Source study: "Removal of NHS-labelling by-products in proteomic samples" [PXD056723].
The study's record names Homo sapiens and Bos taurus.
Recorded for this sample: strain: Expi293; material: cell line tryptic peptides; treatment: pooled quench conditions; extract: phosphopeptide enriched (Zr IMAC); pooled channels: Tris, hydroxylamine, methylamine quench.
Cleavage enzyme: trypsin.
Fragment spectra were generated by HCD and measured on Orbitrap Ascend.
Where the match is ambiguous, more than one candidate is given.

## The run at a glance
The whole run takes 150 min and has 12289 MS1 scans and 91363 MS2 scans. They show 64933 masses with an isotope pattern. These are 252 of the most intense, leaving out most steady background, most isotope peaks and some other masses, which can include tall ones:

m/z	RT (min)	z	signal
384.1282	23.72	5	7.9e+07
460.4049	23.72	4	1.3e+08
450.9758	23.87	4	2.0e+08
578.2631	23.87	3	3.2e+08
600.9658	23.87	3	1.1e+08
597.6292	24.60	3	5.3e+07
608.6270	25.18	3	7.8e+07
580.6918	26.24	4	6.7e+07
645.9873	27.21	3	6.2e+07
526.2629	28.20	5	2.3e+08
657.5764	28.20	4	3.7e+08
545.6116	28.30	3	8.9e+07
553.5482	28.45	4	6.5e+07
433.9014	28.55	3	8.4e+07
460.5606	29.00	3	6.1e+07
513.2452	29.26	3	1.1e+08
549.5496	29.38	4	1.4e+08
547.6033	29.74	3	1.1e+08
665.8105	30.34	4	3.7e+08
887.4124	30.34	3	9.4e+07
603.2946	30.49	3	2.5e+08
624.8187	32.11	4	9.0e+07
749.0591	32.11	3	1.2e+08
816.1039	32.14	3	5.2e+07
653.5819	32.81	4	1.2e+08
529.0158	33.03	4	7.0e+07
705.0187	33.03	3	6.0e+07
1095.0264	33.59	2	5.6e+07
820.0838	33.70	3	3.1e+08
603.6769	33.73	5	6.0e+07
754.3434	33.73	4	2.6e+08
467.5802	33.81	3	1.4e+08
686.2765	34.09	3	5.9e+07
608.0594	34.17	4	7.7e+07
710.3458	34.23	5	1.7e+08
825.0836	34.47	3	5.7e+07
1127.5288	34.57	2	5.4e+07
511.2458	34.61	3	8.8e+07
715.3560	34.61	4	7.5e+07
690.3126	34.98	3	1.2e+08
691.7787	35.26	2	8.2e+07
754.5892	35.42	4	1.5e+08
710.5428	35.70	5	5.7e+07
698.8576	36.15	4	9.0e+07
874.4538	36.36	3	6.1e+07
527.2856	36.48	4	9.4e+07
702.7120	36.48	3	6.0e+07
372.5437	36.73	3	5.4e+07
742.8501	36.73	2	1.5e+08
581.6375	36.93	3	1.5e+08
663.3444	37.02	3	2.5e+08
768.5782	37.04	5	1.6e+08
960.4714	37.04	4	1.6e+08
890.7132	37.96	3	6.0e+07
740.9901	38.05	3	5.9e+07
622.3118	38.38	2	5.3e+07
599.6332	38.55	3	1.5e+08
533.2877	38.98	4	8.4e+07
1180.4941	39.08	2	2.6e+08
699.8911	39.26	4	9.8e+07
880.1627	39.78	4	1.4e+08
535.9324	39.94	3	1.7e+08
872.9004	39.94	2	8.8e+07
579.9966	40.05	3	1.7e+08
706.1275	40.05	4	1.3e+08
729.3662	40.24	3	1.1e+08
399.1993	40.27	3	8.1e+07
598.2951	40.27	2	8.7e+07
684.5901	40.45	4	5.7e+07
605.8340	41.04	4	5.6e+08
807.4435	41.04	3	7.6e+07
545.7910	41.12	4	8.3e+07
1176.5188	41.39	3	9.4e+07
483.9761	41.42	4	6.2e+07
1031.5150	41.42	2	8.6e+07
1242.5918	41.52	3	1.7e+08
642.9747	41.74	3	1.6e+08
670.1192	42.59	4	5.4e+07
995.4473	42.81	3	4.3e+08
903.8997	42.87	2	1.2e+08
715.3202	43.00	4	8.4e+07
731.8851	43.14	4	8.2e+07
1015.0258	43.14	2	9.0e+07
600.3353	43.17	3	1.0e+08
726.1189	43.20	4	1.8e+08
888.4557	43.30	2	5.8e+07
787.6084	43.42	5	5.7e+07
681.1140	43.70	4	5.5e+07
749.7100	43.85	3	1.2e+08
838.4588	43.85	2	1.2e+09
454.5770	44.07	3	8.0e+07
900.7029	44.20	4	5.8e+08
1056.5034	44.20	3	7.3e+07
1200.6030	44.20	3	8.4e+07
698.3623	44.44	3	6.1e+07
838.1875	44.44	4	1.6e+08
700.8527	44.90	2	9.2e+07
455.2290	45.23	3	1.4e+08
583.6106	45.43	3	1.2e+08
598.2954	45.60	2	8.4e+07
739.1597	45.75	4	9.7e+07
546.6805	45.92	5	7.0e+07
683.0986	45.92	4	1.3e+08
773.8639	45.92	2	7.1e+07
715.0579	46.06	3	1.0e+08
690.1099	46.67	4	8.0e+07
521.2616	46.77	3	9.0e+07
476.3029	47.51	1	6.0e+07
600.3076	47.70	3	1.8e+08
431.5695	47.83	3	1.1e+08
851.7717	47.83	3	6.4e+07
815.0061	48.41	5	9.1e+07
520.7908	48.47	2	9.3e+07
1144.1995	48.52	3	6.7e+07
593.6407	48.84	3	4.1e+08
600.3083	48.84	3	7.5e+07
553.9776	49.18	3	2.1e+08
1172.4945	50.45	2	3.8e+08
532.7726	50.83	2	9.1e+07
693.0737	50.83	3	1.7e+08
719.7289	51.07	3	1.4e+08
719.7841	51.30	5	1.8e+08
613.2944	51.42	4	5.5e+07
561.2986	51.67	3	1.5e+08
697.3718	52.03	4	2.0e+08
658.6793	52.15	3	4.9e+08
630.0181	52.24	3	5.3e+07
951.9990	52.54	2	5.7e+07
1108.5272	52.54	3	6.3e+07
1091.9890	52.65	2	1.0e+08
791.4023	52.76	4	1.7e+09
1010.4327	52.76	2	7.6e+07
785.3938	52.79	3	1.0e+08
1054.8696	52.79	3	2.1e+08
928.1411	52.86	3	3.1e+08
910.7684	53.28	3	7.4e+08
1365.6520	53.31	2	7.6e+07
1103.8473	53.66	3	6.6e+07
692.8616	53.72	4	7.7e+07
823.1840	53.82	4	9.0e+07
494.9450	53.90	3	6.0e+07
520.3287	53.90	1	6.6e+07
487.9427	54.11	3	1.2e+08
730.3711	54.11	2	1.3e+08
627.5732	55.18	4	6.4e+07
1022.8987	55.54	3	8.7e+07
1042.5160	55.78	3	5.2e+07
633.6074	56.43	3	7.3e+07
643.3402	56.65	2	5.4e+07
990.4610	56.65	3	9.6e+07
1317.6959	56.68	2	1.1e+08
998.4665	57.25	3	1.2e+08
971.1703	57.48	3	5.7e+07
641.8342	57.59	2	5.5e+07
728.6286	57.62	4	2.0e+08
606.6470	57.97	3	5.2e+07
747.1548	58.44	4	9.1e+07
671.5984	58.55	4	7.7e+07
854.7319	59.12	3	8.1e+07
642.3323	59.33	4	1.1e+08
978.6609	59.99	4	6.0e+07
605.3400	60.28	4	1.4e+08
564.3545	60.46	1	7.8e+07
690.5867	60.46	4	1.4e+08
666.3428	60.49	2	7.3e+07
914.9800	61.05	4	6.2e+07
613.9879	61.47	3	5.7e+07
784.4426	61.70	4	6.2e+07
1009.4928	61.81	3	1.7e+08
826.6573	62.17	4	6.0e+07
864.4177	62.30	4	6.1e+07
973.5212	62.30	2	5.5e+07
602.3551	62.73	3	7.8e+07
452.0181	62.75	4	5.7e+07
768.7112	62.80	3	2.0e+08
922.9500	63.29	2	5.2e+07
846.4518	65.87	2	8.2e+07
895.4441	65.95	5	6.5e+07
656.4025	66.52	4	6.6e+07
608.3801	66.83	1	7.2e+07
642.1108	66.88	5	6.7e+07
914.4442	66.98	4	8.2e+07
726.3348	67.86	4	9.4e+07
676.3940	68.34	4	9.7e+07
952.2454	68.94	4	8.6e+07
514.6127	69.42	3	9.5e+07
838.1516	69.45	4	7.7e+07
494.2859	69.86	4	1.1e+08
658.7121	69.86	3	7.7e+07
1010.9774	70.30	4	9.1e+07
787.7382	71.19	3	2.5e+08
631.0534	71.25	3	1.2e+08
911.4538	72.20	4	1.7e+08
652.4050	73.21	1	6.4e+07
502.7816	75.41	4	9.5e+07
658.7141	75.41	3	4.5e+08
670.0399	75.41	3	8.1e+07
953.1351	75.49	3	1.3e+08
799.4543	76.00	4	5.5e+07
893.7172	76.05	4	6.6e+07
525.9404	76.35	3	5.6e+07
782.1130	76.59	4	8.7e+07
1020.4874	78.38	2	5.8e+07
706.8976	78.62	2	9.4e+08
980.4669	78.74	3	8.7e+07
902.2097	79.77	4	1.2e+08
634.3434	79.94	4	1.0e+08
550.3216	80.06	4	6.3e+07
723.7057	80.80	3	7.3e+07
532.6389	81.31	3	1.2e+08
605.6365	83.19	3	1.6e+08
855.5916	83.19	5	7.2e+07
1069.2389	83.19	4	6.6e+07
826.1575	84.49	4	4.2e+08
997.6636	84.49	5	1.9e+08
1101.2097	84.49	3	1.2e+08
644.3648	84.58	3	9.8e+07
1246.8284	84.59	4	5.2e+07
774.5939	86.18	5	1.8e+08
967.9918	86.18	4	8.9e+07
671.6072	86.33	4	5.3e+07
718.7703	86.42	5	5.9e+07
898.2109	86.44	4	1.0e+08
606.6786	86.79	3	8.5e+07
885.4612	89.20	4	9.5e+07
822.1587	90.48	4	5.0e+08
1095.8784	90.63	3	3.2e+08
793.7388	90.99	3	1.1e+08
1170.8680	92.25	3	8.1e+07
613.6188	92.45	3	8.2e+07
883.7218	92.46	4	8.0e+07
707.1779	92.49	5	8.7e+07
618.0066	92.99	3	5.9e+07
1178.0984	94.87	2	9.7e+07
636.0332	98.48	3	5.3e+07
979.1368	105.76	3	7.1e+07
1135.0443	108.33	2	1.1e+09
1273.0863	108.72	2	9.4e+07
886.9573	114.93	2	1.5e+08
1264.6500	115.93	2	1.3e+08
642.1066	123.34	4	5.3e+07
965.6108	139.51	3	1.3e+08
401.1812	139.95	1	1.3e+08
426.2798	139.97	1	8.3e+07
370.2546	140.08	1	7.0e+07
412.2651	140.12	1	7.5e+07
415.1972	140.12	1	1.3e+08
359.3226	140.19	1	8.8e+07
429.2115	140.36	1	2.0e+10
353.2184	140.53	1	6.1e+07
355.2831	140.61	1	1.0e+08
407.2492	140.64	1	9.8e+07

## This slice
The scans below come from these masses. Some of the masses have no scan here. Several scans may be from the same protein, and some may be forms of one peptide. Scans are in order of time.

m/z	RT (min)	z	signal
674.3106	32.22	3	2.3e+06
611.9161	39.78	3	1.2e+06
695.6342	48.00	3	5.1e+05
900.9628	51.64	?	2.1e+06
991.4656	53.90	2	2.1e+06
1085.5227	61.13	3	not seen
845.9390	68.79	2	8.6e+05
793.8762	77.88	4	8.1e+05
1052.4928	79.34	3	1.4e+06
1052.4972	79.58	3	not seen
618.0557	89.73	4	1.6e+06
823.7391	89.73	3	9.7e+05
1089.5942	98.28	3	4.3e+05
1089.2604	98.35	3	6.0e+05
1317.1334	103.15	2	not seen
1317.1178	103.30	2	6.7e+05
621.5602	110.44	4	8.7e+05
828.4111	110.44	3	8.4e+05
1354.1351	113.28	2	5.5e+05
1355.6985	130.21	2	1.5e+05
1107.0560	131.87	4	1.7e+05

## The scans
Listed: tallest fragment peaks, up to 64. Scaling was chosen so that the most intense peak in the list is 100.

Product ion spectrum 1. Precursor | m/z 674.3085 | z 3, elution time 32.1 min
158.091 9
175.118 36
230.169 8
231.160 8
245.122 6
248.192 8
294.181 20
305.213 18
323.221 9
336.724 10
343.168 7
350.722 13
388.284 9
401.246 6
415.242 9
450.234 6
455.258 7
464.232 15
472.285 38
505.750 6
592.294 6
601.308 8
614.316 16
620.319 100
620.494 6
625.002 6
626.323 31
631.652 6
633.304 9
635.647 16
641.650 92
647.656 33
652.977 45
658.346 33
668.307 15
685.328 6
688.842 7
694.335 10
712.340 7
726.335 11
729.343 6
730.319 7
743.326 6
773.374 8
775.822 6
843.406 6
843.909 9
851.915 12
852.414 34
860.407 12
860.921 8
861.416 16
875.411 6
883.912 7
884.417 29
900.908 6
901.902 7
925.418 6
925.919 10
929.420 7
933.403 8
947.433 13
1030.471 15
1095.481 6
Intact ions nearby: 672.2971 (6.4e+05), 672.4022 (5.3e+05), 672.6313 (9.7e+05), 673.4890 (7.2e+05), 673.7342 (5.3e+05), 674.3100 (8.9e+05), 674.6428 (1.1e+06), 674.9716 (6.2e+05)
Peak assignments: y1-NH3+ at 158.091; y1+ at 175.118; b1++ at 231.160; y2-NH3+ at 245.122; b3-H3PO4++ at 294.181; cleaved tag at 305.213; b3++ at 343.168; b4-H3PO4++ at 350.722; b5-H3PO4++ at 415.242; y4-NH3+ at 455.258; b5++ at 464.232; y4+ at 472.285; b9-H3PO4++ at 633.304; p-H3PO4+++ at 641.650; p-CH4SO+++ at 652.977; y6+ at 658.346; p-H2O+++ at 668.307; b3+ at 685.328; b11-H3PO4++ at 726.335; y7+ at 773.374; y8+ at 860.407; y9-H2O+ at 929.420; y9+ at 947.433; y10-CH4SO+ at 1030.471
Peptide call: [TMTpro]-RGS[Phospho]LEM[Oxidation]SSDGEPLSR [99%]
Source protein: Zinc finger protein AEBP2 (AEBP2, Q6ZN18)

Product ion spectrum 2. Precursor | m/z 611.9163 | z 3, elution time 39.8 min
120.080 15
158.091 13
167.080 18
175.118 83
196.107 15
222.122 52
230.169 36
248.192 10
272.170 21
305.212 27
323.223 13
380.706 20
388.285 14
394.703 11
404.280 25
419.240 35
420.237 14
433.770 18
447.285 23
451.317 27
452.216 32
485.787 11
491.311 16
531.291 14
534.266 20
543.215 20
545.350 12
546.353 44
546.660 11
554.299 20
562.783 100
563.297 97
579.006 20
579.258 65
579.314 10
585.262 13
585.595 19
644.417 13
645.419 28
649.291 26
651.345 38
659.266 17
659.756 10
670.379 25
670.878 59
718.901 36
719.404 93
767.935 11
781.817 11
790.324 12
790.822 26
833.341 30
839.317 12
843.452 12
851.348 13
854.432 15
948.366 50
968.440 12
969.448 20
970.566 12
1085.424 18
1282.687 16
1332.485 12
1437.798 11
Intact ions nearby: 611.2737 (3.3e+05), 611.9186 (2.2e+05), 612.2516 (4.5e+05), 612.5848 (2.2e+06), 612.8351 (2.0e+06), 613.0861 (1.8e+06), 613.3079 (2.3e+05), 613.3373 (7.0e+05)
Peak assignments: y1-NH3+ at 158.091; y1+ at 175.118; cleaved tag at 305.212; b4++ at 394.703; b1+ at 404.280; y3+ at 419.240; b5++ at 452.216; b2+ at 491.311; y4+ at 534.266; y9-H3PO4++ at 543.215; p-H3PO4+++ at 579.258; y5+ at 649.291; b3+ at 651.345; b9-H3PO4++ at 659.266; y7-H3PO4+ at 833.341; y8-H3PO4+ at 948.366; y9-H3PO4+ at 1085.424; y11-H3PO4+ at 1332.485
Peptide call: [TMTpro]-VSC[Carbamidomethyl]HDS[Phospho]DDDIMR [99%]
Source protein: Nucleolar protein 8 (NOL8, Q76FK4)

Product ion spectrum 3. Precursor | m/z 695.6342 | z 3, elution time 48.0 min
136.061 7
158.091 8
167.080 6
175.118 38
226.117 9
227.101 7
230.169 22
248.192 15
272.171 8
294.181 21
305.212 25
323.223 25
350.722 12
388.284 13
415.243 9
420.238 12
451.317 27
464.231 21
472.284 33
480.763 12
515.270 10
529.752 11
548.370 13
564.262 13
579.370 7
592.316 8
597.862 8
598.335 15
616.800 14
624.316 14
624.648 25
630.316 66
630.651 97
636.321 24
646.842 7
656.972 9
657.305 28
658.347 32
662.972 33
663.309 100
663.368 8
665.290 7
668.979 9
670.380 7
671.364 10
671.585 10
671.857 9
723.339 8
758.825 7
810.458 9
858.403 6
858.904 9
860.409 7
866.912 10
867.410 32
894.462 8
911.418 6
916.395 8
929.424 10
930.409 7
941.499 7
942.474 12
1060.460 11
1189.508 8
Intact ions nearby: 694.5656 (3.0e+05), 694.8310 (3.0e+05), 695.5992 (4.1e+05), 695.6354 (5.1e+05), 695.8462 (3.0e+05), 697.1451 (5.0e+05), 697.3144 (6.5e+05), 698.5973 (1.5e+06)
Compared with scan 1, this peptide measures about 63.98 Da heavier. Shared peaks include scan 1's b5++, y1+, y4+, y6+ and y8+.
Peak assignments: y1-NH3+ at 158.091; y1+ at 175.118; b3-H3PO4++ at 294.181; cleaved tag at 305.212; b4-H3PO4++ at 350.722; b5-H3PO4++ at 415.243; b5++ at 464.231; y4+ at 472.284; b6-H3PO4++ at 480.763; b6++ at 529.752; b7-H3PO4++ at 564.262; y6+ at 658.347; p-H3PO4+++ at 662.972; b9-H3PO4++ at 665.290; y8+ at 860.409; y9-H3PO4+ at 929.424; y10-H3PO4+ at 1060.460; y11-H3PO4+ at 1189.508
Peptide call: [TMTpro]-RGS[Phospho]LEMS[Phospho]SDGEPLSR [98%]
Source protein: Zinc finger protein AEBP2 (AEBP2, Q6ZN18)

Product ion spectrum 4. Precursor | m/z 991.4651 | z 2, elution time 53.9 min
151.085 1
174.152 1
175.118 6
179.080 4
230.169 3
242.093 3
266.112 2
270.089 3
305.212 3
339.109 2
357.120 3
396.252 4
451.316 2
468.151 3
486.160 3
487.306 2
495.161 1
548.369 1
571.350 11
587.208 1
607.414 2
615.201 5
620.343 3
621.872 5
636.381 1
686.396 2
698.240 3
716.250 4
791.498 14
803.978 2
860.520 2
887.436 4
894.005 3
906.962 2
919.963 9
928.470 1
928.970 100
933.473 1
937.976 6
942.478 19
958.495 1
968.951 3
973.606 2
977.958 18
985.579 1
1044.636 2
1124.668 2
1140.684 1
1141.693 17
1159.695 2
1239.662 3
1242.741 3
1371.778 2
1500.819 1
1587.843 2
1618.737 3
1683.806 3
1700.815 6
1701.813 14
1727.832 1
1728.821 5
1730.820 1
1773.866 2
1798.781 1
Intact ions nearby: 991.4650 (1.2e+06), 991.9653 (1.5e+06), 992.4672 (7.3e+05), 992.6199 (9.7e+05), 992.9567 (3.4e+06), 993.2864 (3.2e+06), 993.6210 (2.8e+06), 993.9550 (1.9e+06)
Peak assignments: cleaved tag at 305.212; y1+ at 451.316; b7-H2O++ at 587.208; y2+ at 607.414; y4+ at 791.498; y5-H3PO4+ at 860.520; p-H3PO4++ at 942.478; y5+ at 958.495
Peptide call: [TMTpro]-DHQT[Phospho]TGS[Phospho]PSRK[TMTpro] [50%]; [TMTpro]-DHQTT[Phospho]GS[Phospho]PSRK[TMTpro] [35%]
Too few site-determining ions to place the modification firmly.
Source protein: Leucine-rich repeat transmembrane protein FLRT3 (FLRT3, Q9NZU0)

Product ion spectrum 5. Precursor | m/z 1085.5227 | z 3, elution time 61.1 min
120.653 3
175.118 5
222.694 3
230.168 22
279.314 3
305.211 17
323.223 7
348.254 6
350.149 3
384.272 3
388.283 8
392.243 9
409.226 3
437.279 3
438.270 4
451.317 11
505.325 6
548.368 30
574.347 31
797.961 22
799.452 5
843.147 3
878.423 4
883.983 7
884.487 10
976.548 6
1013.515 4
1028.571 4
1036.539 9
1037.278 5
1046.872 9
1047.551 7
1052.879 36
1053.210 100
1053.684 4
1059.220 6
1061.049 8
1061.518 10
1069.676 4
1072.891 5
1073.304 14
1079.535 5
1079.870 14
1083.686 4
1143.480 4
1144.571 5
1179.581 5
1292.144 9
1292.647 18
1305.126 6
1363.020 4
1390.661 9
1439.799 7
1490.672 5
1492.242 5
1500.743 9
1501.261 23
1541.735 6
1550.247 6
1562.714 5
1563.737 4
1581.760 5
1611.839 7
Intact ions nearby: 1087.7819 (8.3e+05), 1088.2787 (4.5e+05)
Peak assignments: cleaved tag at 305.211; b1+ at 392.243; y1+ at 451.317; b2+ at 505.325; y2+ at 548.368; b3-H3PO4+ at 574.347; y9++ at 797.961; b6-H3PO4+ at 799.452; y11++ at 883.983; y11++ M+1 at 884.487; y6+ at 976.548; y14++ at 1013.515; p-H3PO4+++ at 1052.879; p-H3PO4+++ M+1 at 1053.210; p-H2O+++ at 1079.535; p-NH3+++ at 1079.870; y18++ at 1179.581; y21++ at 1292.144; y21++ M+1 at 1292.647; b22-H3PO4++ at 1305.126; b13-H3PO4+ at 1390.661; b15-H3PO4+ at 1562.714
Peptide call: [TMTpro]-SLS[Phospho]PGAASSSSGDGDGK[TMTpro]EGLEEPK[TMTpro] [90%]
Source protein: Zinc finger protein AEBP2 (AEBP2, Q6ZN18)

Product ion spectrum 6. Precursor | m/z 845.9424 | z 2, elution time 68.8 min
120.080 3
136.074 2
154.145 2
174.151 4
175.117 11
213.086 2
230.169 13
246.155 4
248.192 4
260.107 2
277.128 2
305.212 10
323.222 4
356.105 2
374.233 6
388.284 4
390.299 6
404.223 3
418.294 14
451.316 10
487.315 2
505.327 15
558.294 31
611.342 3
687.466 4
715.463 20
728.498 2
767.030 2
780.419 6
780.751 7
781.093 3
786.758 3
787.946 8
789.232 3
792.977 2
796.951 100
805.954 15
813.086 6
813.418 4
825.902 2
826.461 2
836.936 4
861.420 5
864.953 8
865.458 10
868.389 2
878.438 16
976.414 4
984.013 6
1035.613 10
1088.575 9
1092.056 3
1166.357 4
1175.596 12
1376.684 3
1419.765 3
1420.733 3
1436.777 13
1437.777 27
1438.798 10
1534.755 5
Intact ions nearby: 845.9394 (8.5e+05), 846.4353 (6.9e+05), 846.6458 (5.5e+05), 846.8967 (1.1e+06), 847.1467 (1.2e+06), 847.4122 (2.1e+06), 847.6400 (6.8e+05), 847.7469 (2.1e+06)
Peak assignments: y1+ at 175.117; y2+ at 246.155; cleaved tag at 305.212; a1+ at 390.299; y4+ at 404.223; b1+ at 418.294; b2-H2O+ at 487.315; b2+ at 505.327; y6+ at 558.294; a4+ at 687.466; b4+ at 715.463; p-H3PO4++ at 796.951; p-H2O++ at 836.936; y10-H3PO4+ at 878.438; y10+ at 976.414; b8-H3PO4+ at 1035.613; y12-H3PO4+ at 1088.575; y13-H3PO4+ at 1175.596
Peptide call: [TMTpro]-LSPLPPGS[Phospho]PGSAAR [99%]
Source protein: Zinc finger protein AEBP2 (AEBP2, Q6ZN18)

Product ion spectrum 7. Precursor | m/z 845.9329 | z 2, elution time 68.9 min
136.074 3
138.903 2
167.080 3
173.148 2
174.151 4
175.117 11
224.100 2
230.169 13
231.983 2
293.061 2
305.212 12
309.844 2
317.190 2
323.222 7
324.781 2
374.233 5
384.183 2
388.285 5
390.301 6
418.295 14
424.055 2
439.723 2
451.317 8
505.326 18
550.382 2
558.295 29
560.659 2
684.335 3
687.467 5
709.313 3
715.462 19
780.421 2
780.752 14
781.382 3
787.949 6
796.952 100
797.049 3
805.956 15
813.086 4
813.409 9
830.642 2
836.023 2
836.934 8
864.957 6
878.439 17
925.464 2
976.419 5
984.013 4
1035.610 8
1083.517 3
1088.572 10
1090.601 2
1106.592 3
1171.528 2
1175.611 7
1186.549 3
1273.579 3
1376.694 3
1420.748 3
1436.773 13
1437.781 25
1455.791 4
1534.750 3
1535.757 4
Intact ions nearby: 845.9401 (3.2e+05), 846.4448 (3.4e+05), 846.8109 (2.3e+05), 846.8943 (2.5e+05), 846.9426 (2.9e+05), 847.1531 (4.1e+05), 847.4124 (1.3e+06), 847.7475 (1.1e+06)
Same precursor as scan 6 and at about the same time. The peaks in common include scan 6's b1+, b2+, b4+, y1+, y6+ and y10+.
Peak assignments: y1+ at 175.117; cleaved tag at 305.212; y3+ at 317.190; int(PGSAA) at 384.183; a1+ at 390.301; b1+ at 418.295; y10-H3PO4++ at 439.723; b2+ at 505.326; y6+ at 558.295; y8-H3PO4+ at 684.335; a4+ at 687.467; b4+ at 715.462; y9-H3PO4+ at 781.382; p-H3PO4++ at 796.952; p-H2O++ at 836.934; y10-H3PO4+ at 878.439; y10+ at 976.419; b8-H3PO4+ at 1035.610; y12-H3PO4+ at 1088.572; y13-H3PO4+ at 1175.611; y12+ at 1186.549; y13+ at 1273.579
Peptide call: [TMTpro]-LSPLPPGS[Phospho]PGSAAR [99%]
Source protein: Zinc finger protein AEBP2 (AEBP2, Q6ZN18)

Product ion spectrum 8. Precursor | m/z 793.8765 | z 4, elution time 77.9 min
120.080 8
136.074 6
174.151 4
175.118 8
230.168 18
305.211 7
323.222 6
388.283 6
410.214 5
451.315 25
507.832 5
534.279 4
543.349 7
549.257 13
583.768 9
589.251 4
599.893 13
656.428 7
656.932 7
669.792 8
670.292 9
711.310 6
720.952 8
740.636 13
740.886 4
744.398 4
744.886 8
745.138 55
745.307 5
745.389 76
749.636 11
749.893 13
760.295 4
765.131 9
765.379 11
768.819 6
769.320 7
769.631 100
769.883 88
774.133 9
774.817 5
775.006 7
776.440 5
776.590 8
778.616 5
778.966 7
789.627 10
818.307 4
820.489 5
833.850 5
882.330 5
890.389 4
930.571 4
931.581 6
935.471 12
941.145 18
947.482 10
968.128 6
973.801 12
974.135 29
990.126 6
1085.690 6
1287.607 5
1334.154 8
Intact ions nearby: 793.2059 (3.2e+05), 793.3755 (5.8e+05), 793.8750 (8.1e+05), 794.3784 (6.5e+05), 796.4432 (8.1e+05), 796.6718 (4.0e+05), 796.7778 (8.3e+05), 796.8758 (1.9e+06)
Peak assignments: imm(Y) at 136.074; cleaved tag at 305.211; b4++ at 410.214; y1+ at 451.315; y3++ at 507.832; b2+ at 534.279; y4++ at 543.349; b6++ at 549.257; b7-H3PO4++ at 583.768; y5++ at 599.893; y6++ at 656.428; y6++ M+1 at 656.932; b9-H3PO4++ at 669.792; b9-H3PO4++ M+1 at 670.292; y7++ at 720.952; b10-H3PO4++ at 760.295; b12-H3PO4++ at 882.330; y4+ at 1085.690
Peptide call: [TMTpro]-NDREYDS[Phospho]GDT[Phospho]DEIIAMK[TMTpro]K[TMTpro] [99%]
Source protein: Nucleolar protein 8 (NOL8, Q76FK4)

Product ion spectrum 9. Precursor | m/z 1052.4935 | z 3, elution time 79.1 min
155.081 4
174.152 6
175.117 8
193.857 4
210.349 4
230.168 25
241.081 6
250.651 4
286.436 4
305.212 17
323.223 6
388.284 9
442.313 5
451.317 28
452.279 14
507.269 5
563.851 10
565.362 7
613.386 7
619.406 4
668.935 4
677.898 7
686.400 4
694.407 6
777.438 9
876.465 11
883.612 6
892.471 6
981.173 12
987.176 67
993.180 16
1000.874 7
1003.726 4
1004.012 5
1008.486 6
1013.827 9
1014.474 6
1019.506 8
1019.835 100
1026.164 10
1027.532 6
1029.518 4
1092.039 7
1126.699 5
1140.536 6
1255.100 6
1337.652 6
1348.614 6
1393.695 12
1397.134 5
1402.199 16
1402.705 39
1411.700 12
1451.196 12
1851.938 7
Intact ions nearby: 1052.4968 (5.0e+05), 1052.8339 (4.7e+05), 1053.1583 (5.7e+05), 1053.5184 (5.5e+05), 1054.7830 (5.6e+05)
Peak assignments: cleaved tag at 305.212; y2++ at 442.313; y1+ at 451.317; b1+ at 452.279; y4++ at 563.851; b2+ at 565.362; y5++ at 613.386; b3+ at 694.407; b4-H3PO4+ at 777.438; y2+ at 883.612; b5-H3PO4+ at 892.471; p-H3PO4+++ at 1019.835; y13-H3PO4++ at 1092.039; y4+ at 1126.699
Peptide call: [TMTpro]-FLET[Phospho]DS[Phospho]EEEQEEVNEK[TMTpro]K[TMTpro] [99%]
Source protein: Nucleolar protein 8 (NOL8, Q76FK4)

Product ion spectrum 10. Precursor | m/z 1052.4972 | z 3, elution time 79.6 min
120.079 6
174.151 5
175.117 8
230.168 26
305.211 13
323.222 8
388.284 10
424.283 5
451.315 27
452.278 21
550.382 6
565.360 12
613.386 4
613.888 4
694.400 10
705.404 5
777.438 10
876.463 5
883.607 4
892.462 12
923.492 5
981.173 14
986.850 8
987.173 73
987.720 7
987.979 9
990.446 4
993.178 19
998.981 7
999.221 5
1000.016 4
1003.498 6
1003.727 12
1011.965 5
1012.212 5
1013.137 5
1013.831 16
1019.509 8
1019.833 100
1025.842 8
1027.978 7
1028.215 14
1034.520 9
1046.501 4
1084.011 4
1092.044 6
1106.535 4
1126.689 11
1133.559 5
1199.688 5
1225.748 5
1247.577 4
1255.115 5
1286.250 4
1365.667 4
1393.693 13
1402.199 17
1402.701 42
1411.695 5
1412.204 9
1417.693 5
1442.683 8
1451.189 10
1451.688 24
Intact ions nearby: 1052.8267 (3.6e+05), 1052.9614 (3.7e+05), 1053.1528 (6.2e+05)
The same precursor as scan 9 and at about the same time. Recurring here: scan 9's b1+, b2+, b3+, y1+, y2+, y4+ and y5++.
Peak assignments: imm(F) at 120.079; cleaved tag at 305.211; a1+ at 424.283; y1+ at 451.315; b1+ at 452.278; b2+ at 565.360; y5++ at 613.386; y5++ M+1 at 613.888; b3+ at 694.400; b4-H3PO4+ at 777.438; y2+ at 883.607; b5-H3PO4+ at 892.462; b5+ at 990.446; y11++ at 1000.016; p-H3PO4+++ at 1019.833; y12-H3PO4++ at 1034.520; y13-H3PO4++ at 1092.044; y4+ at 1126.689
Peptide call: [TMTpro]-FLET[Phospho]DS[Phospho]EEEQEEVNEK[TMTpro]K[TMTpro] [99%]
Source protein: Nucleolar protein 8 (NOL8, Q76FK4)

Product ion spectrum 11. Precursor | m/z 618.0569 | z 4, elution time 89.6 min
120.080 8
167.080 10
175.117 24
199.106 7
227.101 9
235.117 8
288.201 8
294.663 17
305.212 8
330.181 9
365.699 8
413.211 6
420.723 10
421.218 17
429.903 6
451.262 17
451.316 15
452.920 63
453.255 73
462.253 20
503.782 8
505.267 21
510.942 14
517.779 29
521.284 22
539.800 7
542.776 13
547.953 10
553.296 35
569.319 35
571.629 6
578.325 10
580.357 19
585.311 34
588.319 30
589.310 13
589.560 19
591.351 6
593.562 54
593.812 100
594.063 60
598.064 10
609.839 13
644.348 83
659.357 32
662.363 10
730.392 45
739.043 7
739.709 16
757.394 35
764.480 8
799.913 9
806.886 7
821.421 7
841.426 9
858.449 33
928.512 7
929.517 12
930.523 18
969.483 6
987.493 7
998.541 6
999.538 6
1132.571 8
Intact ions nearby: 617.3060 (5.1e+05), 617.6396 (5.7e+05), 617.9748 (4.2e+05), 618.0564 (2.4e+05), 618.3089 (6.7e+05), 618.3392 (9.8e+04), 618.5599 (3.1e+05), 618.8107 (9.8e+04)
Peak assignments: imm(F) at 120.080; y1+ at 175.117; int(PE-CO) at 199.106; int(PE) at 227.101; y2+ at 288.201; y4++ at 294.663; cleaved tag at 305.212; y5++ at 330.181; y6++ at 365.699; y7-NH3++ at 421.218; y3+ at 451.262; b5++ at 453.255; b6++ at 517.779; y9++ at 542.776; b7++ at 553.296; y4+ at 588.319; b2-NH3+ at 591.351; p-H3PO4++++ at 593.562; p-H3PO4++++ M+1 at 593.812; p-H3PO4++++ M+2 at 594.063; b8++ at 609.839; b9-H3PO4++ at 644.348; y5+ at 659.357; y6+ at 730.392; b11-H3PO4++ at 757.394; b12-H3PO4++ at 821.421; y7-NH3+ at 841.426; y7+ at 858.449; y8-H2O+ at 969.483; y8+ at 987.493
Peptide call: [TMTpro]-RFPEAEALS[Phospho]PEQAAHYLR [99%]
Source protein: DNA excision repair protein ERCC-6-like (ERCC6L, Q2NKX8)

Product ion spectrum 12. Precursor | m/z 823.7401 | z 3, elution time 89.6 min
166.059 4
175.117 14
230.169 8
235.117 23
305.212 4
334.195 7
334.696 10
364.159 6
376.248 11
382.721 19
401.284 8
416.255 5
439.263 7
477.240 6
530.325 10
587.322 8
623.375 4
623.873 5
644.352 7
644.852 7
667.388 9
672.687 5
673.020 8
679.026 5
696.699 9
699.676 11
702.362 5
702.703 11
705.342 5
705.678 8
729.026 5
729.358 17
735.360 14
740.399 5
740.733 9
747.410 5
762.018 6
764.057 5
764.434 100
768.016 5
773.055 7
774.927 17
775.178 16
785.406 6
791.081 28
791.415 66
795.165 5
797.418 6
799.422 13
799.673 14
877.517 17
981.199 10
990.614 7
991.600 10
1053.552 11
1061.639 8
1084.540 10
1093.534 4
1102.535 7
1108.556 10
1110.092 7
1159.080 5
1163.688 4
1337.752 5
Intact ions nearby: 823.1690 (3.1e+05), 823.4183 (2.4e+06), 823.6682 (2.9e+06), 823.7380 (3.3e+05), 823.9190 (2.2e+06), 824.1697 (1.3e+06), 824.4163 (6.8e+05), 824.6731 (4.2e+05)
Peak assignments: y1+ at 175.117; cleaved tag at 305.212; b9-H3PO4++ at 644.352; b9-H3PO4++ M+1 at 644.852; p-H3PO4+++ at 791.081; p-H3PO4+++ M+1 at 791.415; y9+ at 1084.540
Peptide call: [TMTpro]-RFPEAEALS[Phospho]PEQAAHYLR [60%]
Source protein: DNA excision repair protein ERCC-6-like (ERCC6L, Q2NKX8), if the peptide is right

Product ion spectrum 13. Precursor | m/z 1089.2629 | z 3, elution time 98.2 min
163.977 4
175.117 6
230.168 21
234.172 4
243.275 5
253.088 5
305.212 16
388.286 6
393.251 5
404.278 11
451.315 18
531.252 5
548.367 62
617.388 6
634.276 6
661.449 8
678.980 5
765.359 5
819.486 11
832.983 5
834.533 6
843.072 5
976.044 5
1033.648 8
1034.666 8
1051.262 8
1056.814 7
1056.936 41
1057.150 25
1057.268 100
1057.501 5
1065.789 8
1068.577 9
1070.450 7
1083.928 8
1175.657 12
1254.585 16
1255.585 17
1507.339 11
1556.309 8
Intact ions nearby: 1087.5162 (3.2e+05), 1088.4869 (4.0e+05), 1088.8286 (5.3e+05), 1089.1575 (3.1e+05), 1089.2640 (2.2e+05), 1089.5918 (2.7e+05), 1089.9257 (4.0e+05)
Peak assignments: cleaved tag at 305.212; b1+ at 404.278; y1+ at 451.315; y2+ at 548.367; b3+ at 617.388; y3+ at 661.449; b5+ at 819.486; b10++ at 832.983; y7+ at 1033.648; b8+ at 1175.657
Peptide call: [TMTpro]-VNVTTLQDGK[TMTpro]GTGS[Phospho]ADSIATLPK[TMTpro] [60%]; [TMTpro]-VNVTTLQDGK[TMTpro]GT[Phospho]GSADSIATLPK[TMTpro] [20%]
Too few site-determining ions to place the modification firmly.
Source protein: DNA excision repair protein ERCC-6-like (ERCC6L, Q2NKX8)

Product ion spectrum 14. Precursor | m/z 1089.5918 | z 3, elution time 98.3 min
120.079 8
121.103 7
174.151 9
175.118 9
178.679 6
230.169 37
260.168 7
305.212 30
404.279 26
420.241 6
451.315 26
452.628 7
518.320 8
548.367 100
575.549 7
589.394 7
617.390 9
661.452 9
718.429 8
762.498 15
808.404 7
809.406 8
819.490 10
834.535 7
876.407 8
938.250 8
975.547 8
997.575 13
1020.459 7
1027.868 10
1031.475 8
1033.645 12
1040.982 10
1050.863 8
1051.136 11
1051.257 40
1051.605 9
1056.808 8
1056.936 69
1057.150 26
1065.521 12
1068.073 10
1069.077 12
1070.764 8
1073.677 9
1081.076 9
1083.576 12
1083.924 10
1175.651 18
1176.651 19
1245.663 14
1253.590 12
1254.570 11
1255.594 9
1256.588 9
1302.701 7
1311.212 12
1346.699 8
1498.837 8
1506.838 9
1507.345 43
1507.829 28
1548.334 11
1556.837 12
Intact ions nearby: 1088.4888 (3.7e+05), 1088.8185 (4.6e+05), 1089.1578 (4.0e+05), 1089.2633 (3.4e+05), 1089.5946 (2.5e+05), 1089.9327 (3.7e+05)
Peak assignments: cleaved tag at 305.212; b1+ at 404.279; y1+ at 451.315; b2+ at 518.320; y2+ at 548.367; a3+ at 589.394; b3+ at 617.390; y3+ at 661.452; b4+ at 718.429; y4+ at 762.498; b5+ at 819.490; y7+ at 1033.645; b16-H3PO4++ at 1068.073; p-NH3+++ at 1083.576; b8+ at 1175.651; b8+ M+1 at 1176.651
Peptide call: [TMTpro]-VNVTTLQDGK[TMTpro]GTGS[Phospho]ADSIATLPK[TMTpro] at M+1 [65%]; [TMTpro]-VNVTTLQDGK[TMTpro]GT[Phospho]GSADSIATLPK[TMTpro] at M+1 [30%]
Too few site-determining ions to place the modification firmly.
Source protein: DNA excision repair protein ERCC-6-like (ERCC6L, Q2NKX8)

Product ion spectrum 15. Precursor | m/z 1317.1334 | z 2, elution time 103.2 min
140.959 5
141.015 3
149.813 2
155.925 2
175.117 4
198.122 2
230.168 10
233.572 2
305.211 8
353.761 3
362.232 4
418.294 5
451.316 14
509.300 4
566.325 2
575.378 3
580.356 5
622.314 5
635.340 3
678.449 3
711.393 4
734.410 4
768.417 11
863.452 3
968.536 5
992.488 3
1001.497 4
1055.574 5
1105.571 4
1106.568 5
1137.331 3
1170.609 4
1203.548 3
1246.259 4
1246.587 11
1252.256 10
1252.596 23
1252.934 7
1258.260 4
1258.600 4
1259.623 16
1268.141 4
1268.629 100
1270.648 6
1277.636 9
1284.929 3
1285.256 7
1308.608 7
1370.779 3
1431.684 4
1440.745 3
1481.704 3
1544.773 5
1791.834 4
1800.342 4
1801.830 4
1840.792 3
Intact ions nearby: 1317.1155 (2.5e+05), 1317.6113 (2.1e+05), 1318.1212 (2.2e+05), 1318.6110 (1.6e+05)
Peak assignments: cleaved tag at 305.211; b1+ at 362.232; y1+ at 451.316; b2+ at 509.300; b3+ at 566.325; y2+ at 580.356; b4-H3PO4+ at 635.340; y3+ at 711.393; b5-H3PO4+ at 734.410; y4+ at 768.417; b6-H3PO4+ at 863.452; y6+ at 968.536; b7-H3PO4+ at 992.488; b8-H3PO4+ at 1105.571; b8-H3PO4+ M+1 at 1106.568; b8+ at 1203.548; y9+ at 1270.648; p-NH3++ at 1308.608; y13+ at 1801.830
Peptide call: [TMTpro]-GFGS[Phospho]VEELC[Carbamidomethyl]TNSSLGMEK[TMTpro] [90%]
Source protein: DNA excision repair protein ERCC-6-like (ERCC6L, Q2NKX8)

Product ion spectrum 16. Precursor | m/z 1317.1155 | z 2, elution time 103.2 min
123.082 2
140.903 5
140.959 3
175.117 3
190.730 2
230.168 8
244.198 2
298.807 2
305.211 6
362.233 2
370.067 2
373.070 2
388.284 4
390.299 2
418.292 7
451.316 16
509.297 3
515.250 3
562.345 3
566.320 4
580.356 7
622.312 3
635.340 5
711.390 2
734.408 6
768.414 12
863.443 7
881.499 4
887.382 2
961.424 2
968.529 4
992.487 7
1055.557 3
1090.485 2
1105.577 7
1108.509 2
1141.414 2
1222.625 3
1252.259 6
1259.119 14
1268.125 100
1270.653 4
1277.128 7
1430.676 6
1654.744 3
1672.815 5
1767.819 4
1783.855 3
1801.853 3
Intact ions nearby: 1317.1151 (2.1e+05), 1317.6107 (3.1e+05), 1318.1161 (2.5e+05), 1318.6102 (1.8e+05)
The same precursor as scan 15 and at about the same time. The peaks in common include that scan's b3+, y1+, y2+, y3+, y4+, y6+, y9+ and y13+.
Peak assignments: cleaved tag at 305.211; b1+ at 362.233; y1+ at 451.316; b2+ at 509.297; y2-H2O+ at 562.345; b3+ at 566.320; y2+ at 580.356; b4-H3PO4+ at 635.340; y3+ at 711.390; b5-H3PO4+ at 734.408; y4+ at 768.414; b6-H3PO4+ at 863.443; y5+ at 881.499; b6+ at 961.424; y6+ at 968.529; b7-H3PO4+ at 992.487; y7+ at 1055.557; b8-H3PO4+ at 1105.577; p-H3PO4++ at 1268.125; y9+ at 1270.653; y10+ at 1430.676; b13-H3PO4+ at 1654.744; y12+ at 1672.815; b14-H3PO4+ at 1767.819; y13-H2O+ at 1783.855; y13+ at 1801.853
Peptide call: [TMTpro]-GFGS[Phospho]VEELC[Carbamidomethyl]TNSSLGMEK[TMTpro] [99%]
Source protein: DNA excision repair protein ERCC-6-like (ERCC6L, Q2NKX8)

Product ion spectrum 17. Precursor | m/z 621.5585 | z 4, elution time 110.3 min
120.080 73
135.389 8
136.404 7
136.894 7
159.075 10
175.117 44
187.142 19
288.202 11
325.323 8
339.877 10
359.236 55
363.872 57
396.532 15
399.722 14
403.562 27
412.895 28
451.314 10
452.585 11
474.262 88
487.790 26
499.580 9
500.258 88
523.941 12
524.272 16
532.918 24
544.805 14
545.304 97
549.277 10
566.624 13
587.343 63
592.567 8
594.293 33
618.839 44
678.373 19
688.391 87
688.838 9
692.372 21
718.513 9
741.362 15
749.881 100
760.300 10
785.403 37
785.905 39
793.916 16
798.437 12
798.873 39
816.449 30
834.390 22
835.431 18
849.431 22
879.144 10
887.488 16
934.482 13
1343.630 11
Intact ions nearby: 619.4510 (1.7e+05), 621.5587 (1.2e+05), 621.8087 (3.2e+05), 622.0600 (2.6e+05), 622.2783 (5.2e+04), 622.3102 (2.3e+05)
Peak assignments: imm(F) at 120.080; y1+ at 175.117; y2+ at 288.202; y3+ at 359.236; b7+++ at 396.532; y7-H2O++ at 399.722; y4+ at 474.262; b6-H3PO4++ at 487.790; b10+++ at 532.918; b7-H3PO4++ at 545.304; y5+ at 587.343; b7++ at 594.293; b8-H3PO4++ at 618.839; y6+ at 688.391; b9-H3PO4++ at 692.372; b9++ at 741.362; b10-H3PO4++ at 749.881; b11-H3PO4++ at 785.403; b11-H3PO4++ M+1 at 785.905; y7-H2O+ at 798.437; b10++ at 798.873; y7+ at 816.449; b11++ at 834.390; b12-H3PO4++ at 849.431; y8+ at 887.488
Peptide call: [TMTpro]-S[Phospho]LPRPHDFFDAQTLDAIR [99%]
Source protein: Zinc finger protein AEBP2 (AEBP2, Q6ZN18)

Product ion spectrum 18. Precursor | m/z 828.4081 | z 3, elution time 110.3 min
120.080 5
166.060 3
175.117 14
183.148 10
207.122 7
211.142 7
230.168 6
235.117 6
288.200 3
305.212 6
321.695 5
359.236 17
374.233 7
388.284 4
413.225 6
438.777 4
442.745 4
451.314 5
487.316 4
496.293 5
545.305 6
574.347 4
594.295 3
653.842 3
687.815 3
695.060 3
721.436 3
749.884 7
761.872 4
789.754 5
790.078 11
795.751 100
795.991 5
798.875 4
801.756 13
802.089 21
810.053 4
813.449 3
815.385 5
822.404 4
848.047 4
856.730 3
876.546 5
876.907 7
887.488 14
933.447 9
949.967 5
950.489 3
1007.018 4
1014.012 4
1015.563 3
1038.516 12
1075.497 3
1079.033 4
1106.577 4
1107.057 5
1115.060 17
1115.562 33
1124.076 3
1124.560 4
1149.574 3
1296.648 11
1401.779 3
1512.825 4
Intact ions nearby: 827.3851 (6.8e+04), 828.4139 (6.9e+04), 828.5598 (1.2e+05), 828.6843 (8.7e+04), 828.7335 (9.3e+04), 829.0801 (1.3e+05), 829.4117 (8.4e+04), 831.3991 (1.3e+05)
Same neutral mass as scan 17, in a different charge state and at about the same time. Recurring here: scan 17's b7++, b10++, y1+, y2+, y3+ and y8+.
Peak assignments: imm(F) at 120.080; y1+ at 175.117; int(LP-CO) at 183.148; int(PH-CO) at 207.122; int(LP) at 211.142; int(PH) at 235.117; y2+ at 288.200; cleaved tag at 305.212; y3+ at 359.236; b2-H3PO4+ at 487.316; b7-H3PO4++ at 545.305; b7++ at 594.295; b10-H3PO4++ at 749.884; p-H3PO4+++ at 795.751; b10++ at 798.875; p-H2O+++ at 822.404; y8+ at 887.488; y16++ at 949.967; b15-H3PO4++ at 1014.012; y10+ at 1149.574; y11+ at 1296.648
Peptide call: [TMTpro]-S[Phospho]LPRPHDFFDAQTLDAIR [90%]
Source protein: Zinc finger protein AEBP2 (AEBP2, Q6ZN18)

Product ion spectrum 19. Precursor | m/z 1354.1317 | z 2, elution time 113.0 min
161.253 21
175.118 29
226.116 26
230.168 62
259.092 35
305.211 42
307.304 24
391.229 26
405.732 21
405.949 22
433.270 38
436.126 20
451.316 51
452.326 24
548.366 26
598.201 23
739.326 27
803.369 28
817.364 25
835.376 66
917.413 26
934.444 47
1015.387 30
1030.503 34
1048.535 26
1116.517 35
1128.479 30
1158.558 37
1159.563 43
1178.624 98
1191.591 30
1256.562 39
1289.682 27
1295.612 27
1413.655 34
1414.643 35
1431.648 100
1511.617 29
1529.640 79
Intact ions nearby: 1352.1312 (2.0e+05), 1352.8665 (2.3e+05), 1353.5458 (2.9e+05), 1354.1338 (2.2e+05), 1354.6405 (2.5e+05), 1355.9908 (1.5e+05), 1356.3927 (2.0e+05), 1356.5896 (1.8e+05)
Peak assignments: cleaved tag at 305.211; int(PPPV) at 391.229; b1+ at 433.270; b5-H3PO4+ at 803.369; b6-H3PO4+ at 917.413; b6+ at 1015.387; b7-H3PO4+ at 1030.503; b7+ at 1128.479; b8-H3PO4+ at 1158.558; b8-H3PO4+ M+1 at 1159.563; y11+ at 1178.624; b8+ at 1256.562; b11-H3PO4+ at 1431.648; b11-H2O+ at 1511.617; b11+ at 1529.640
Peptide call: [TMTpro]-QGS[Phospho]EDNLQGTDPPPVGEEEVLL [90%]
Source protein: Isoform 3 of Calcium/calmodulin-dependent protein kinase kinase 2 (CAMKK2, Q96RR4-3)

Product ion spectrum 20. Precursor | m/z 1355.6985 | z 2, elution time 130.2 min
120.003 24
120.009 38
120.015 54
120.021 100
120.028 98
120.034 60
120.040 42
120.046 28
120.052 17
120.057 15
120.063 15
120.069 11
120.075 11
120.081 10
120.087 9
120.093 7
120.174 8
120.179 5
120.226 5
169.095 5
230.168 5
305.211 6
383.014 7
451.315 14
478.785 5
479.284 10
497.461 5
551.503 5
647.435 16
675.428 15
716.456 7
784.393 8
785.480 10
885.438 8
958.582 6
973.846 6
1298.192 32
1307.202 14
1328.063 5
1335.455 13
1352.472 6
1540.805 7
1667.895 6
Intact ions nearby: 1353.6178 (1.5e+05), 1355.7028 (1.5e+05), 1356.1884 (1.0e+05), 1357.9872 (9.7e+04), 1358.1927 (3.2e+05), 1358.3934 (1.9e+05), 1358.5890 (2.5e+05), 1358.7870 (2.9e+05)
Peak assignments: cleaved tag at 305.211; y1+ at 451.315; y3+ at 647.435; y4-H3PO4+ at 716.456; b4+ at 784.393; b5+ at 885.438
Peptide call: [TMTpro]-QMGYTEAIEVIQAASS[Phospho]PVK[TMTpro] [65%]
Source protein: Nuclear factor NF-kappa-B p105 subunit (NFKB1, P19838), if the peptide is right

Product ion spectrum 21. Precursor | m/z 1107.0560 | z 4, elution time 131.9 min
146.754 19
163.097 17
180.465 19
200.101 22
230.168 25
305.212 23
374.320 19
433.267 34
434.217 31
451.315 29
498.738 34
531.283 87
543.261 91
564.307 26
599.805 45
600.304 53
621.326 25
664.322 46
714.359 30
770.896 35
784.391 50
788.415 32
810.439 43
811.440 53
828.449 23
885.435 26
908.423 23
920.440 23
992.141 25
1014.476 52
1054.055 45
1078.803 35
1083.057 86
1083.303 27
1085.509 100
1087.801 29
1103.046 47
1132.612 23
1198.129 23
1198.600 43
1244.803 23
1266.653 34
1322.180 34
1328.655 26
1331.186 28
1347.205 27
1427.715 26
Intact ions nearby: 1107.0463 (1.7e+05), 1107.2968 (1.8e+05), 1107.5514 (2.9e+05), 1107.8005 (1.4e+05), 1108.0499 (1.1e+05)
Peak assignments: cleaved tag at 305.212; b1+ at 433.267; y5+ at 531.283; b2+ at 564.307; y6-H3PO4+ at 600.304; b3+ at 621.326; b4+ at 784.391; y8-H3PO4+ at 810.439; b5+ at 885.435; y8+ at 908.423; b6+ at 1014.476; b7+ at 1085.509; y19-H3PO4++ at 1132.612; b8+ at 1198.600
Peptide call: [TMTpro]-QMGYTEAIEVIQAASS[Phospho]PVK[TMTpro]TTSQAHSLPLS[Phospho]PASTR [45%]; [TMTpro]-QMGYTEAIEVIQAASSPVK[TMTpro]TTSQAHS[Phospho]LPLS[Phospho]PASTR [15%]; [TMTpro]-QMGYTEAIEVIQAAS[Phospho]SPVK[TMTpro]TTSQAHSLPLS[Phospho]PASTR [10%]; [TMTpro]-QMGYTEAIEVIQAASSPVK[TMTpro]TTS[Phospho]QAHSLPLS[Phospho]PASTR [10%]
Too few site-determining ions to place the modification firmly.
Source protein: Nuclear factor NF-kappa-B p105 subunit (NFKB1, P19838), if the peptide is right

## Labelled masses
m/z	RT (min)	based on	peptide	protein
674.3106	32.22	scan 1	[TMTpro]-RGS[Phospho]LEM[Oxidation]SSDGEPLSR	AEBP2
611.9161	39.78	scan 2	[TMTpro]-VSC[Carbamidomethyl]HDS[Phospho]DDDIMR	NOL8
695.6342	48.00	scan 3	[TMTpro]-RGS[Phospho]LEMS[Phospho]SDGEPLSR	AEBP2
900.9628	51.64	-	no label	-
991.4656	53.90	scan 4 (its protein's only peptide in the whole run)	[TMTpro]-DHQT[Phospho]TGS[Phospho]PSRK[TMTpro] (site uncertain)	FLRT3 (rests on one peptide)
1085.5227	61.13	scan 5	[TMTpro]-SLS[Phospho]PGAASSSSGDGDGK[TMTpro]EGLEEPK[TMTpro]	AEBP2
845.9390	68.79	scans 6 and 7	[TMTpro]-LSPLPPGS[Phospho]PGSAAR	AEBP2
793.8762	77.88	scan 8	[TMTpro]-NDREYDS[Phospho]GDT[Phospho]DEIIAMK[TMTpro]K[TMTpro]	NOL8
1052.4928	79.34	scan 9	[TMTpro]-FLET[Phospho]DS[Phospho]EEEQEEVNEK[TMTpro]K[TMTpro]	NOL8
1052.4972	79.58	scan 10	[TMTpro]-FLET[Phospho]DS[Phospho]EEEQEEVNEK[TMTpro]K[TMTpro]	NOL8
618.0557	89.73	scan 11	[TMTpro]-RFPEAEALS[Phospho]PEQAAHYLR	ERCC6L
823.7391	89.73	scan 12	[TMTpro]-RFPEAEALS[Phospho]PEQAAHYLR (uncertain)	ERCC6L, if the peptide is right
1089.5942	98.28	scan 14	[TMTpro]-VNVTTLQDGK[TMTpro]GTGS[Phospho]ADSIATLPK[TMTpro] at M+1 (site uncertain)	ERCC6L
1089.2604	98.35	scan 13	[TMTpro]-VNVTTLQDGK[TMTpro]GTGS[Phospho]ADSIATLPK[TMTpro] (site uncertain)	ERCC6L
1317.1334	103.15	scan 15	[TMTpro]-GFGS[Phospho]VEELC[Carbamidomethyl]TNSSLGMEK[TMTpro]	ERCC6L
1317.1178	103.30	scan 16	[TMTpro]-GFGS[Phospho]VEELC[Carbamidomethyl]TNSSLGMEK[TMTpro]	ERCC6L
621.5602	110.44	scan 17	[TMTpro]-S[Phospho]LPRPHDFFDAQTLDAIR	AEBP2
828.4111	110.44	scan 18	[TMTpro]-S[Phospho]LPRPHDFFDAQTLDAIR	AEBP2
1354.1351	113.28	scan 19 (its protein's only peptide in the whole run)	[TMTpro]-QGS[Phospho]EDNLQGTDPPPVGEEEVLL	CAMKK2 (rests on one peptide)
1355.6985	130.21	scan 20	[TMTpro]-QMGYTEAIEVIQAASS[Phospho]PVK[TMTpro] (uncertain)	NFKB1, if the peptide is right
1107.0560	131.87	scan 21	[TMTpro]-QMGYTEAIEVIQAASS[Phospho]PVK[TMTpro]TTSQAHSLPLS[Phospho]PASTR (only a guess)	NFKB1, if the peptide is right

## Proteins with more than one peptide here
- Scans 1, 3, 5, 6, 7, 17 and 18: 4 peptides of Zinc finger protein AEBP2 (AEBP2, Q6ZN18). These scans cover residues 17-30, 139-162, 204-218 and 390-407 of its 517 residues.
- Scans 2, 8, 9 and 10: 3 peptides of Nucleolar protein 8 (NOL8, Q76FK4). These scans cover residues 360-389 and 885-901 of its 1167 residues.
- Scans 11, 13, 14, 15 and 16: 3 peptides of DNA excision repair protein ERCC-6-like (ERCC6L, Q2NKX8). These scans cover residues 6-23 and 794-834 of its 1250 residues. Scan 12 may belong here too.